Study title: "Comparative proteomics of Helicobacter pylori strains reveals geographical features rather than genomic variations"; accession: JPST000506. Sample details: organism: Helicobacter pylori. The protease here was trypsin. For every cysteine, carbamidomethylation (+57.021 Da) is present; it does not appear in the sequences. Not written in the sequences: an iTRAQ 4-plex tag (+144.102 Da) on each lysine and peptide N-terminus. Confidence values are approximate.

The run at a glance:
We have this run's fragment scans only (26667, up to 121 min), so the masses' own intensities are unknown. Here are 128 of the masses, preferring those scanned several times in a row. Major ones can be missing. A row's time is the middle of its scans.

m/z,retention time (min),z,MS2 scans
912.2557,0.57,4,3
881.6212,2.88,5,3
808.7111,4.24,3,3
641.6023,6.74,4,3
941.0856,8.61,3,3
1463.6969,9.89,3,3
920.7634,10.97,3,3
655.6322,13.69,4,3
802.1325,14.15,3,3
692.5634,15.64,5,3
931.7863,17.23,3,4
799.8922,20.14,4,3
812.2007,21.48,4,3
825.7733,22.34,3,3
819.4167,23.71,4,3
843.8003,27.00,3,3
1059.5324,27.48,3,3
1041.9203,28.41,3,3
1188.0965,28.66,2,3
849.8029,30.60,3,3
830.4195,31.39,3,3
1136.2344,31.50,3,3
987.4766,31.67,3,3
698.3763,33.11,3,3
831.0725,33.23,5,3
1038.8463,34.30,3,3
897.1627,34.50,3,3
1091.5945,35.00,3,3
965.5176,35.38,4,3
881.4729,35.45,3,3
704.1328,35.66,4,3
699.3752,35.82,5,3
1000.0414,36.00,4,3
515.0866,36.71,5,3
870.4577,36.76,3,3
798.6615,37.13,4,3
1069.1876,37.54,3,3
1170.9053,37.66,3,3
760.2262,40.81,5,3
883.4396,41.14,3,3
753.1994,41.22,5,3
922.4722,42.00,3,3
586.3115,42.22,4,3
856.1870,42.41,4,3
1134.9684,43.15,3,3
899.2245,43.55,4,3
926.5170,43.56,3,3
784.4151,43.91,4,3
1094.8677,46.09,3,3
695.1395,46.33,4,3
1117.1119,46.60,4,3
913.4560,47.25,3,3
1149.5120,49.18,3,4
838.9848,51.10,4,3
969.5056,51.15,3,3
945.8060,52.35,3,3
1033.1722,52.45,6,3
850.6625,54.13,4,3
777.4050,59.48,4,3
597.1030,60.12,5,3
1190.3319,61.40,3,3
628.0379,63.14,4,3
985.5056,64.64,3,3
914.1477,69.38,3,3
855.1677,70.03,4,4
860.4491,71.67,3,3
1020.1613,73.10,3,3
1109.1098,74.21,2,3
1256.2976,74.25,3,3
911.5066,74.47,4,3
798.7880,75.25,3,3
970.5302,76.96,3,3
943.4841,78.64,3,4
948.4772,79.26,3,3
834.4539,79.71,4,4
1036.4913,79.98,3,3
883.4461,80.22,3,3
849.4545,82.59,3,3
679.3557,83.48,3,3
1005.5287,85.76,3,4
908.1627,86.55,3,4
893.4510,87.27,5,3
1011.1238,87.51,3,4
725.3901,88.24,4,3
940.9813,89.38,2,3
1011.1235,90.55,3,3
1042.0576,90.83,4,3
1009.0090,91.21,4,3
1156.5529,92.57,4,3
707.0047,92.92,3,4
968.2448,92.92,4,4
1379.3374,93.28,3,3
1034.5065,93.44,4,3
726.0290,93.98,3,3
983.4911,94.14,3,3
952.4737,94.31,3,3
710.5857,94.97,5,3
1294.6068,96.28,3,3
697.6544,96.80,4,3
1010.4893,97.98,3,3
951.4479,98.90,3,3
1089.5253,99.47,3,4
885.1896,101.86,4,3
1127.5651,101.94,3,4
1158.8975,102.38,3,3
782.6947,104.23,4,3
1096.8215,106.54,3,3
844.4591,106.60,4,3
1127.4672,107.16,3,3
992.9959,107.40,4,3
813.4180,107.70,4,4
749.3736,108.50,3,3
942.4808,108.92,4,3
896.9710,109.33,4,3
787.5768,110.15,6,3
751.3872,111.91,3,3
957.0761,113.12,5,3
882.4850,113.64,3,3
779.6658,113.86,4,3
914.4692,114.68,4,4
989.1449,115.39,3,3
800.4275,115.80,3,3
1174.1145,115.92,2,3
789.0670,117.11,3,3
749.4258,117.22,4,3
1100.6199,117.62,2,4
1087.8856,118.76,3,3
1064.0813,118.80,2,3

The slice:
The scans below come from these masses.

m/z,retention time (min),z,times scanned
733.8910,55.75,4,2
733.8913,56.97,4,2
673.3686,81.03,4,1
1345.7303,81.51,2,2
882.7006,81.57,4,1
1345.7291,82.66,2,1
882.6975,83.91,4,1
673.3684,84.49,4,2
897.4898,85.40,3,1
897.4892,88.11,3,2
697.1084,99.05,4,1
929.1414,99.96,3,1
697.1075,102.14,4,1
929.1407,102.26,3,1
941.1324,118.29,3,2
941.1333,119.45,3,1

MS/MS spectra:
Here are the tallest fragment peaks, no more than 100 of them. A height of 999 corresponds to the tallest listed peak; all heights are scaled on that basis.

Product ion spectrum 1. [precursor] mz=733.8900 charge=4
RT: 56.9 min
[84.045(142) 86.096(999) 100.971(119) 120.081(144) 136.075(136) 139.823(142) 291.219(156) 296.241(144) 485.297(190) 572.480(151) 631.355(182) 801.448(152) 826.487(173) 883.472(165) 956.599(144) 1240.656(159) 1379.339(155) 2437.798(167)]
Rank 1: ATSNLTQENMPTLFVESVLEVHGK
Est. probability: 0.60
Other contenders: another sequence or form 0.40
Fragment annotation: 86.096: imm L/I | 485.297: y3 | 631.355: b5 | 826.487: y6 | 291.219: y1 | 801.448: y13 2+ | 120.081: imm F | 84.045: imm E-H2O

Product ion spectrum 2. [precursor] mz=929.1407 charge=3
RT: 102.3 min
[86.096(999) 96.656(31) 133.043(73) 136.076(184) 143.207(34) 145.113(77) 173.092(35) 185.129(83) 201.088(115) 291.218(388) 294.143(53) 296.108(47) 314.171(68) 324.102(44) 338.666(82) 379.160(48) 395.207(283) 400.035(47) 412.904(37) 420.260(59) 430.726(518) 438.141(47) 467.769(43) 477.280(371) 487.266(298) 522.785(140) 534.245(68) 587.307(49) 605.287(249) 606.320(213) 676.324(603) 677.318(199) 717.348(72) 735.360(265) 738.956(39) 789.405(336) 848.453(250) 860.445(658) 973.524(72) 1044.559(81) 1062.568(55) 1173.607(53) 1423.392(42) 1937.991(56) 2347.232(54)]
Rank 1: CTQAALALAELCYNTLLEEGEK
Est. probability: 0.99
Fragment annotation: 86.096: imm L/I | 860.445: b7 | 676.324: b5 | 291.218: y1 | 477.280: y3 | 789.405: b6 | 735.360: y5 | 848.453: y6 | 605.287: b4 | 606.320: y4 | 136.076: imm Y | 522.785: y8-H2O 2+ | 201.088: int. AE | 185.129: int. AL | 1044.559: b9 | 133.043: imm C(cam) | 973.524: b8 | 717.348: y5-H2O | 314.171: int. LAE | 534.245: b3 | 420.260: y2 | 1937.991: b16 | 1062.568: y8 | 1173.607: b10 | 379.160: int. YNT | 296.108: int. CY-CO | 324.102: int. CY | 173.092: int. AE-CO

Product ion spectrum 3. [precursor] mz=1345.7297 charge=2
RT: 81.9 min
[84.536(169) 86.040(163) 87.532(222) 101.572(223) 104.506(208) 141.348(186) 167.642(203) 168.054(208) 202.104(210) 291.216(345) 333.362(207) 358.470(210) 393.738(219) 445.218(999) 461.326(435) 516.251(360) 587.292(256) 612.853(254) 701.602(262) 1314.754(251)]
Rank 1: ANDAAGDGTTTATVLAQAIITEGLK
Est. probability: 0.60
Other contenders: another sequence or form 0.40
Fragment annotation: 445.218: b3 | 461.326: y3 | 516.251: b4 | 291.216: y1 | 587.292: b5

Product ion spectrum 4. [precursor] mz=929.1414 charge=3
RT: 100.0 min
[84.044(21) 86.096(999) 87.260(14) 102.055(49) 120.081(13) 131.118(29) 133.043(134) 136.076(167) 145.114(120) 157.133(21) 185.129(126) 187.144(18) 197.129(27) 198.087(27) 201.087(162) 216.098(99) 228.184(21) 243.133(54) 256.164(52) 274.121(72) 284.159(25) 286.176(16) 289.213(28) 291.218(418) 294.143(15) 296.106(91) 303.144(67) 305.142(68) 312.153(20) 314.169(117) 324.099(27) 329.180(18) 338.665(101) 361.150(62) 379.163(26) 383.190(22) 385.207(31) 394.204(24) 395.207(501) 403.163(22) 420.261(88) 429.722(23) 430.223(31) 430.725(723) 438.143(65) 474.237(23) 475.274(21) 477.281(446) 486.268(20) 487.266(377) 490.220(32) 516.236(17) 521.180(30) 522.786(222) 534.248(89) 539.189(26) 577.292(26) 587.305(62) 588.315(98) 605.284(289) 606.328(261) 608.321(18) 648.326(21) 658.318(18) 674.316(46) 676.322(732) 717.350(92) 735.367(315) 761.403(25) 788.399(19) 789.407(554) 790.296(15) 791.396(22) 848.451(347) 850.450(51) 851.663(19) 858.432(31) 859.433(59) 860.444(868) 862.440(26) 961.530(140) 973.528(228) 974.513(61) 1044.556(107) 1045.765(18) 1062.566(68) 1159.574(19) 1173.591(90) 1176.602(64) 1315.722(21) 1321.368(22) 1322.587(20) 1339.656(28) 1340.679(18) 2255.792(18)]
The same precursor as scan 2, but 2 min earlier. Recurring here: that scan's b10, y1, y2, y3, y4, y5, y6 and y8.
Rank 1: CTQAALALAELCYNTLLEEGEK
Est. probability: 0.99
Fragment annotation: 86.096: imm L/I | 860.444: b7 | 676.322: b5 | 789.407: b6 | 477.281: y3 | 291.218: y1 | 848.451: y6 | 735.367: y5 | 605.284: b4 | 606.328: y4 | 973.528: b8 | 522.786: y8-H2O 2+ | 136.076: imm Y | 201.087: int. AE | 961.530: y7 | 133.043: imm C(cam) | 185.129: int. AL | 1044.556: b9 | 216.098: int. NT | 588.315: y4-H2O | 717.350: y5-H2O | 1173.591: b10 | 534.248: b3 | 420.261: y2 | 274.121: int. LC | 305.142: b1 | 1062.566: y8 | 438.143: int. CYN | 1176.602: y9 | 361.150: int. YNT-H2O | 243.133: int. EL | 102.055: imm E | 385.207: int. ALAE | 198.087: int. NT-H2O | 379.163: int. YNT | 577.292: a4 | 403.163: int. ELC | 84.044: imm E-H2O | 648.326: a5 | 157.133: int. AL-CO | 658.318: b5-H2O | 329.180: int. NTL | 516.236: b3-H2O

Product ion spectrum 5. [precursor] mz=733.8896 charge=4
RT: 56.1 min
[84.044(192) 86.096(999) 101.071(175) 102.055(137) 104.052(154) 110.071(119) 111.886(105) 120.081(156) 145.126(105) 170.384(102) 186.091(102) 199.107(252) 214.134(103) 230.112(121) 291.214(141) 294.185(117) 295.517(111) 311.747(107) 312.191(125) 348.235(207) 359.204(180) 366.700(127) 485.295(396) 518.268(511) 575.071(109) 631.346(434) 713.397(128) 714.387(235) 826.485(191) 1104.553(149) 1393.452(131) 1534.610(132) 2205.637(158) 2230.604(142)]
Rank 1: ATSNLTQENMPTLFVESVLEVHGK
Est. probability: 0.90
Fragment annotation: 86.096: imm L/I | 518.268: b4 | 631.346: b5 | 485.295: y3 | 199.107: int. PT | 714.387: b6-H2O | 348.235: y2 | 84.044: imm E-H2O | 826.485: y6 | 101.071: imm Q | 120.081: imm F | 104.052: imm M | 291.214: y1 | 102.055: imm E | 713.397: y5 | 312.191: int. PTL | 230.112: int. TQ | 110.071: imm H

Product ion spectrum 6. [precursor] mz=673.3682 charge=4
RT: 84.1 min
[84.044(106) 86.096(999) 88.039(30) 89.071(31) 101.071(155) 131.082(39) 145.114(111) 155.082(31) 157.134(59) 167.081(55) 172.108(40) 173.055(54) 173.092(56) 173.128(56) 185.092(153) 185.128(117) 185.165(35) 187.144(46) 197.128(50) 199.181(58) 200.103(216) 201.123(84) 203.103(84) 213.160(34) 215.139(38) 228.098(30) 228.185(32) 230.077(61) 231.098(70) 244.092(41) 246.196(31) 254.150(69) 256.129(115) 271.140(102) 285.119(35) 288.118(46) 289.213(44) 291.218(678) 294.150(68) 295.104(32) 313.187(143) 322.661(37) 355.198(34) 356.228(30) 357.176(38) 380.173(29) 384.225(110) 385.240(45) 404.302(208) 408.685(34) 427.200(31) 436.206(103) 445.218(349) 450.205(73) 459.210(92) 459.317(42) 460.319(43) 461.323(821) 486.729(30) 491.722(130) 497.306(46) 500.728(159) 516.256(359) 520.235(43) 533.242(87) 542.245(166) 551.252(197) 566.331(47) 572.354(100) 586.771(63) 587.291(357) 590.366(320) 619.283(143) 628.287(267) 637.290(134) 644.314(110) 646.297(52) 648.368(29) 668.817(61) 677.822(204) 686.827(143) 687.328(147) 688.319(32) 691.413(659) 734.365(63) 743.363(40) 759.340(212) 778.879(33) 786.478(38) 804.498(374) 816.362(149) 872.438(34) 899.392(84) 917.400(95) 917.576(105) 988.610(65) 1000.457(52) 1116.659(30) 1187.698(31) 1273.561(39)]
Rank 1: ANDAAGDGTTTATVLAQAIITEGLK
Est. probability: 0.99
Fragment annotation: 86.096: imm L/I | 461.323: y3 | 291.218: y1 | 691.413: y5 | 804.498: y6 | 516.256: b4 | 587.291: b5 | 445.218: b3 | 590.366: y4 | 200.103: int. AQ | 759.340: b7 | 404.302: y2 | 101.071: imm Q | 185.092: int. TT-H2O | 816.362: b8 | 313.187: int. LAQ | 185.128: int. LA | 644.314: b6 | 384.225: int. LAQA | 84.044: imm E-H2O | 917.576: y7 | 271.140: int. AQA | 572.354: y4-H2O | 917.400: b9 | 203.103: int. TT | 899.392: b9-H2O | 201.123: int. TV | 231.098: int. TE | 988.610: y8 | 230.077: int. ND | 157.134: int. LA-CO | 173.128: int. TV-CO | 173.092: int. TA | 173.055: int. GD | 1000.457: b10-H2O | 197.128: int. IT-H2O | 187.144: int. IT-CO | 288.118: int. TEG | 244.092: int. AGD | 172.108: int. AQ-CO | 1273.561: b13-H2O | 215.139: int. IT | 786.478: y14 2+ | 185.165: int. VL-CO | 213.160: int. VL | 155.082: int. TA-H2O | 427.200: b3-H2O | 1187.698: y10 | 88.039: imm D | 1116.659: y9

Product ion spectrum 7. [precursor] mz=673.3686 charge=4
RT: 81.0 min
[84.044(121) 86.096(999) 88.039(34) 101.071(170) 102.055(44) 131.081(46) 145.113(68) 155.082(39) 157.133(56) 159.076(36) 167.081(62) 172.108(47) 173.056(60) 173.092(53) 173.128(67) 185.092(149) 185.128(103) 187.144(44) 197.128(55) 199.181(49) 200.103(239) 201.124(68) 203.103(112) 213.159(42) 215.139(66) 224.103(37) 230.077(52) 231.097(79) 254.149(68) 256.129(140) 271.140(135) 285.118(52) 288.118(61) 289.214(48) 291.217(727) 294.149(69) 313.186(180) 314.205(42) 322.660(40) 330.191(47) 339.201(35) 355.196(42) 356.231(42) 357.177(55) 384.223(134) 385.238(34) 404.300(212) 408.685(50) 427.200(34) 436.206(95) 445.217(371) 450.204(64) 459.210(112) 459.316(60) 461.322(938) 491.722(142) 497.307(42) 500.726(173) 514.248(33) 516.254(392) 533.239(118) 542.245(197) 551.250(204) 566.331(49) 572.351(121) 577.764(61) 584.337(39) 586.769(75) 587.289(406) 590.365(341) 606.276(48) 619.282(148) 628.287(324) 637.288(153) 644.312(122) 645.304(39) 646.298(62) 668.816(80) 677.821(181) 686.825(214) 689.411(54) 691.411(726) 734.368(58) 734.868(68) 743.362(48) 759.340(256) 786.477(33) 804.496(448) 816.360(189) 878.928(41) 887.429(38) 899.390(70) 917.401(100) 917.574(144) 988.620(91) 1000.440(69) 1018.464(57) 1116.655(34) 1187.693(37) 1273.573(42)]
The same precursor as scan 6, but 3 min earlier. Shared peaks include scan 6's y2, y3, y4, y5, y6, y7, y8 and y14 2+.
Rank 1: ANDAAGDGTTTATVLAQAIITEGLK
Est. probability: 0.99
Fragment annotation: 86.096: imm L/I | 461.322: y3 | 291.217: y1 | 691.411: y5 | 804.496: y6 | 587.289: b5 | 516.254: b4 | 445.217: b3 | 590.365: y4 | 759.340: b7 | 200.103: int. AQ | 404.300: y2 | 816.360: b8 | 313.186: int. LAQ | 101.071: imm Q | 185.092: int. TT-H2O | 917.574: y7 | 271.140: int. AQA | 384.223: int. LAQA | 644.312: b6 | 84.044: imm E-H2O | 572.351: y4-H2O | 203.103: int. TT | 185.128: int. LA | 917.401: b9 | 988.620: y8 | 231.097: int. TE | 899.390: b9-H2O | 1000.440: b10-H2O | 201.124: int. TV | 173.128: int. TV-CO | 215.139: int. IT | 288.118: int. TEG | 173.056: int. GD | 1018.464: b10 | 157.133: int. LA-CO | 197.128: int. IT-H2O | 173.092: int. TA | 230.077: int. ND | 330.191: b2 | 172.108: int. AQ-CO | 131.081: int. GT-CO | 102.055: imm E | 187.144: int. IT-CO | 1273.573: b13-H2O | 213.159: int. VL | 155.082: int. TA-H2O | 159.076: int. GT | 88.039: imm D | 427.200: b3-H2O | 786.477: y14 2+

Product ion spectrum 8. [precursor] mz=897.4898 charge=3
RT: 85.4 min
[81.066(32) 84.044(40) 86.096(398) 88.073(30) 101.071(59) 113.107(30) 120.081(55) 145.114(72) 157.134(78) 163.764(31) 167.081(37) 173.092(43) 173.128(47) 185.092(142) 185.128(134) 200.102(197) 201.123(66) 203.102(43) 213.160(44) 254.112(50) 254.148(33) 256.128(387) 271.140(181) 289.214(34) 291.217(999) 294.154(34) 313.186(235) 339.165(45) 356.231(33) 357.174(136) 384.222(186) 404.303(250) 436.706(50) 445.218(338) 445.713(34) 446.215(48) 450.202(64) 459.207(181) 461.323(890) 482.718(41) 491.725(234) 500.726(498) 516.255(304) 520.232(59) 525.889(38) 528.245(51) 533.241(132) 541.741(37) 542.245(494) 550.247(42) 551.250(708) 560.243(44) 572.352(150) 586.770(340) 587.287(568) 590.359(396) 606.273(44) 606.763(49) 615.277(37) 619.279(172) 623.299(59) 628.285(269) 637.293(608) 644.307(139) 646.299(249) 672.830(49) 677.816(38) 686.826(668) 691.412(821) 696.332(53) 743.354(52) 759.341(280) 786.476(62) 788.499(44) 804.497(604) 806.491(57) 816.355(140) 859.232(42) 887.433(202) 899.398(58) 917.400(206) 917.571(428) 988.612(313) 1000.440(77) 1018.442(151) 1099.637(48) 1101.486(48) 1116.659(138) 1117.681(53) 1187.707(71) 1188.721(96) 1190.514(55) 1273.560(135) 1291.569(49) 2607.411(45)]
Same neutral mass as scan 7, at another charge, but 4 min later. Recurring here: that scan's y2, y3, y4, y5, y6, y7, y8 and y14 2+.
Rank 1: ANDAAGDGTTTATVLAQAIITEGLK
Est. probability: 0.99
Fragment annotation: 291.217: y1 | 461.323: y3 | 691.412: y5 | 804.497: y6 | 587.287: b5 | 917.571: y7 | 86.096: imm L/I | 590.359: y4 | 445.218: b3 | 988.612: y8 | 516.255: b4 | 759.341: b7 | 404.303: y2 | 313.186: int. LAQ | 917.400: b9 | 200.102: int. AQ | 384.222: int. LAQA | 271.140: int. AQA | 1018.442: b10 | 572.352: y4-H2O | 185.092: int. TT-H2O | 816.355: b8 | 644.307: b6 | 1116.659: y9 | 1273.560: b13-H2O | 185.128: int. LA | 1188.721: y10 isotope | 157.134: int. LA-CO | 1000.440: b10-H2O | 1187.707: y10 | 201.123: int. TV | 786.476: y14 2+ | 101.071: imm Q | 899.398: b9-H2O | 1291.569: b13 | 1099.637: y9-NH3 | 1101.486: b11-H2O | 173.128: int. TV-CO | 213.160: int. VL | 173.092: int. TA | 203.102: int. TT | 84.044: imm E-H2O

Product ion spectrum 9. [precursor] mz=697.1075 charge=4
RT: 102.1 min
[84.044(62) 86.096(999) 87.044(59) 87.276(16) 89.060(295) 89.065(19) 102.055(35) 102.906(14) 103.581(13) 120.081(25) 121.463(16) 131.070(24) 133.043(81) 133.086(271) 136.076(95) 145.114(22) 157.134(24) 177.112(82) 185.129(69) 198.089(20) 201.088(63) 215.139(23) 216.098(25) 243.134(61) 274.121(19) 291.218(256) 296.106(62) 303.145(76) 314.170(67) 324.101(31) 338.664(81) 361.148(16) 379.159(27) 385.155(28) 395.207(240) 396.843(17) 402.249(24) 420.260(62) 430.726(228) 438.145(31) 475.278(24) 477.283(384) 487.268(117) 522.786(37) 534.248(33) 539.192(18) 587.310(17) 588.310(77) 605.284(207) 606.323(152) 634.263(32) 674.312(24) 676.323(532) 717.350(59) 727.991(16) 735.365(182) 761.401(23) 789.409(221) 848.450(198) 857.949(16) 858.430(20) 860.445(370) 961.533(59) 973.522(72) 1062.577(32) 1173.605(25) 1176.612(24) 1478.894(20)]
Same neutral mass as scan 2, in a different charge state and at about the same time. The peaks in common include scan 2's b10, y1, y2, y3, y4, y5, y6 and y8.
Rank 1: CTQAALALAELCYNTLLEEGEK
Est. probability: 0.99
Fragment annotation: 86.096: imm L/I | 676.323: b5 | 477.283: y3 | 860.445: b7 | 291.218: y1 | 789.409: b6 | 605.284: b4 | 848.450: y6 | 735.365: y5 | 606.323: y4 | 136.076: imm Y | 133.043: imm C(cam) | 588.310: y4-H2O | 973.522: b8 | 185.129: int. AL | 314.170: int. LAE | 201.088: int. AE | 84.044: imm E-H2O | 420.260: y2 | 296.106: int. CY-CO | 243.134: int. EL | 961.533: y7 | 717.350: y5-H2O | 522.786: y8-H2O 2+ | 102.055: imm E | 534.248: b3 | 1062.577: y8 | 438.145: int. CYN | 324.101: int. CY | 379.159: int. YNT | 1173.605: b10 | 216.098: int. NT | 1176.612: y9 | 402.249: y2-H2O | 157.134: int. AL-CO | 215.139: int. TL | 198.089: int. NT-H2O | 274.121: int. LC | 539.192: int. CYNT

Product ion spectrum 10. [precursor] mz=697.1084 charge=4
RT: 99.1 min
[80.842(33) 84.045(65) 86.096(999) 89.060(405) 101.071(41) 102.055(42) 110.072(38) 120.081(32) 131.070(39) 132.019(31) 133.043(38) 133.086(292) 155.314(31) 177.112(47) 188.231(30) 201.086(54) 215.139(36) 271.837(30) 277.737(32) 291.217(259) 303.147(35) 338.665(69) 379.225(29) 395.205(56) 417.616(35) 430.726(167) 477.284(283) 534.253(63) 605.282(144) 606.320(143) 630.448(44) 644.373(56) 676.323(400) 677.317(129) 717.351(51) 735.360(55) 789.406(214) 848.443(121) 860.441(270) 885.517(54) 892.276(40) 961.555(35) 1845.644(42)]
The same neutral mass as scan 4, in a different charge state. Shared peaks include that scan's b5, b6, b7, y1, y3, y4, y5 and y6.
Rank 1: CTQAALALAELCYNTLLEEGEK
Est. probability: 0.90
Fragment annotation: 86.096: imm L/I | 676.323: b5 | 477.284: y3 | 860.441: b7 | 291.217: y1 | 789.406: b6 | 605.282: b4 | 606.320: y4 | 848.443: y6 | 84.045: imm E-H2O | 534.253: b3 | 735.360: y5 | 201.086: int. AE | 717.351: y5-H2O | 102.055: imm E | 101.071: imm Q | 133.043: imm C(cam) | 215.139: int. TL

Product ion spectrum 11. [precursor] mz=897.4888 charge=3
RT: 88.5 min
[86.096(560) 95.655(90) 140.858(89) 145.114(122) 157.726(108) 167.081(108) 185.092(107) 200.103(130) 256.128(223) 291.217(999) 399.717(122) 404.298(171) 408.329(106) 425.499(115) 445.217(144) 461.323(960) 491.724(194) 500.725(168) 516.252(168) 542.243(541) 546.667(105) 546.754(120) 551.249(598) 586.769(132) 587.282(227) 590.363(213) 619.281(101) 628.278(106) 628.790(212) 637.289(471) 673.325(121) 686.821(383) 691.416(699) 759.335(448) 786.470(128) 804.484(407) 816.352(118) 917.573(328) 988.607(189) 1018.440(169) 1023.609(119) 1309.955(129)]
The same neutral mass as scan 7, at another charge, but 7 min later. The peaks in common include that scan's y2, y3, y4, y5, y6, y7, y8 and y14 2+.
Rank 1: ANDAAGDGTTTATVLAQAIITEGLK
Est. probability: 0.99
Fragment annotation: 291.217: y1 | 461.323: y3 | 691.416: y5 | 86.096: imm L/I | 759.335: b7 | 804.484: y6 | 917.573: y7 | 587.282: b5 | 590.363: y4 | 988.607: y8 | 404.298: y2 | 1018.440: b10 | 516.252: b4 | 445.217: b3 | 200.103: int. AQ | 786.470: y14 2+ | 816.352: b8

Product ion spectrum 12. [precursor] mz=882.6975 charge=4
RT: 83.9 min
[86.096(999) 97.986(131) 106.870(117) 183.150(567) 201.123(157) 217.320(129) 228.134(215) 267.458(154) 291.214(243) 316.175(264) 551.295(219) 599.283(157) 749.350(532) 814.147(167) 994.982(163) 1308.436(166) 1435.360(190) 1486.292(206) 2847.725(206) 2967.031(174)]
Rank 1: GNPGFSGLNLNIPILSSLGSSAPSESHPSDFQR at M+1
Est. probability: 0.40
Other contenders: GNPGFSGLNLN[+0.9840]IPILSSLGSSAPSESHPSDFQR 0.15; DLHMMKYPPSATTLHFEFYADPGAEVK 0.10; another sequence or form 0.35
Fragment annotation for the leading candidate: 86.096: imm L/I | 749.350: y6 | 316.175: b2 | 994.982: y19 2+

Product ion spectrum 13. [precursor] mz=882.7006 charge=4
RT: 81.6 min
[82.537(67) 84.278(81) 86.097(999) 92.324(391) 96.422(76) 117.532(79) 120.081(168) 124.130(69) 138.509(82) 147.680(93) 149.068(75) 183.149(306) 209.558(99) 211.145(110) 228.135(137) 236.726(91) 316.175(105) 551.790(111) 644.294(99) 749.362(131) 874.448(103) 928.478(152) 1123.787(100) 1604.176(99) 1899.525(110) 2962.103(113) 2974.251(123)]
Rank 1: GNPGFSGLNLNIPILSSLGSSAPSESHPSDFQR at M+1
Est. probability: 0.50
Other contenders: GNPGFSGLN[+0.9840]LNIPILSSLGSSAPSESHPSDFQR 0.05; another sequence or form 0.45
A deamidated peptide is hard to tell from a heavier isotope of the unmodified one.
Fragment annotation for the leading candidate: 86.097: imm L/I | 120.081: imm F | 749.362: y6 | 316.175: b2 | 874.448: b8

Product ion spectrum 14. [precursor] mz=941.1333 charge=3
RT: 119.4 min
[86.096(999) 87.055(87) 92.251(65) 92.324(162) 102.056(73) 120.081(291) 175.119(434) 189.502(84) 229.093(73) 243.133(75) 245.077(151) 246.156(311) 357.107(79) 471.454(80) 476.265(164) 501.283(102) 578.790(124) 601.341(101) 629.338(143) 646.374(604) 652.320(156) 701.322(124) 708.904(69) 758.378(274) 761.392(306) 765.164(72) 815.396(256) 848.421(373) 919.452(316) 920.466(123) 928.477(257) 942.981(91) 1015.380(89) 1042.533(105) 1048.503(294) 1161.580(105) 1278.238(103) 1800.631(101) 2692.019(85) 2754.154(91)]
Rank 1: IENQEGLNNFDEILEASDGIMVAR
Est. probability: 0.99
Fragment annotation: 86.096: imm L/I | 646.374: y6 | 175.119: y1 | 848.421: y8 | 919.452: y9 | 246.156: y2 | 761.392: y7 | 1048.503: y10 | 120.081: imm F | 758.378: b5 | 928.477: b7 | 815.396: b6 | 476.265: y4 | 245.077: int. DE | 629.338: b4 | 1042.533: b8 | 1161.580: y11 | 501.283: b3 | 601.341: a4 | 87.055: imm N | 243.133: int. EI | 229.093: int. NN | 102.056: imm E

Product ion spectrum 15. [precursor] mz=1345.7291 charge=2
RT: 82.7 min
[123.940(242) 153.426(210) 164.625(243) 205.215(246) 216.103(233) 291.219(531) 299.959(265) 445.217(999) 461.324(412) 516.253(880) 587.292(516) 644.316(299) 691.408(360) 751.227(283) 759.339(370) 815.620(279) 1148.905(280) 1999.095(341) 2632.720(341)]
Same neutral mass as scan 6, at another charge. Shared peaks include scan 6's b3, b4, b5, b6, b7, y1, y3 and y5.
Rank 1: ANDAAGDGTTTATVLAQAIITEGLK
Est. probability: 0.90
Fragment annotation: 445.217: b3 | 516.253: b4 | 291.219: y1 | 587.292: b5 | 461.324: y3 | 759.339: b7 | 691.408: y5 | 644.316: b6

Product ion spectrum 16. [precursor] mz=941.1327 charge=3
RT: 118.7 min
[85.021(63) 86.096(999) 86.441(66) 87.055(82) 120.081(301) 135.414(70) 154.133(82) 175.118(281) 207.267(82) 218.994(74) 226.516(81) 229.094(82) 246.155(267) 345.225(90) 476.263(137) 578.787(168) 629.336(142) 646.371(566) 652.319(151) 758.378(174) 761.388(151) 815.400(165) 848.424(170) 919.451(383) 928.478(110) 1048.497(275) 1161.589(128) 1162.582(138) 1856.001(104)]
Same precursor as scan 14. The peaks in common include that scan's y2, y4, y6, y7, y8, y9, y10 and y11.
Rank 1: IENQEGLNNFDEILEASDGIMVAR
Est. probability: 0.99
Fragment annotation: 86.096: imm L/I | 646.371: y6 | 919.451: y9 | 120.081: imm F | 175.118: y1 | 1048.497: y10 | 246.155: y2 | 758.378: b5 | 848.424: y8 | 815.400: b6 | 761.388: y7 | 629.336: b4 | 476.263: y4 | 1161.589: y11 | 928.478: b7 | 345.225: y3 | 87.055: imm N | 229.094: int. NN

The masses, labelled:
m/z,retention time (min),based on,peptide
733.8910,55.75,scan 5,ATSNLTQENMPTLFVESVLEVHGK
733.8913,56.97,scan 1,ATSNLTQENMPTLFVESVLEVHGK (uncertain)
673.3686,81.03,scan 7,ANDAAGDGTTTATVLAQAIITEGLK
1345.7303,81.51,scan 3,ANDAAGDGTTTATVLAQAIITEGLK (uncertain)
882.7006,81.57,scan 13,GNPGFSGLNLNIPILSSLGSSAPSESHPSDFQR at M+1 (uncertain)
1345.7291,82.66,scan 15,ANDAAGDGTTTATVLAQAIITEGLK
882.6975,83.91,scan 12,GNPGFSGLNLNIPILSSLGSSAPSESHPSDFQR at M+1 (only a guess)
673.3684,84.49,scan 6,ANDAAGDGTTTATVLAQAIITEGLK
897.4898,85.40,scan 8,ANDAAGDGTTTATVLAQAIITEGLK
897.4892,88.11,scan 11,ANDAAGDGTTTATVLAQAIITEGLK
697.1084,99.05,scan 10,CTQAALALAELCYNTLLEEGEK
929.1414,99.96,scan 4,CTQAALALAELCYNTLLEEGEK
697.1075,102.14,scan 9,CTQAALALAELCYNTLLEEGEK
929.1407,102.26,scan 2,CTQAALALAELCYNTLLEEGEK
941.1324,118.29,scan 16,IENQEGLNNFDEILEASDGIMVAR
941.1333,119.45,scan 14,IENQEGLNNFDEILEASDGIMVAR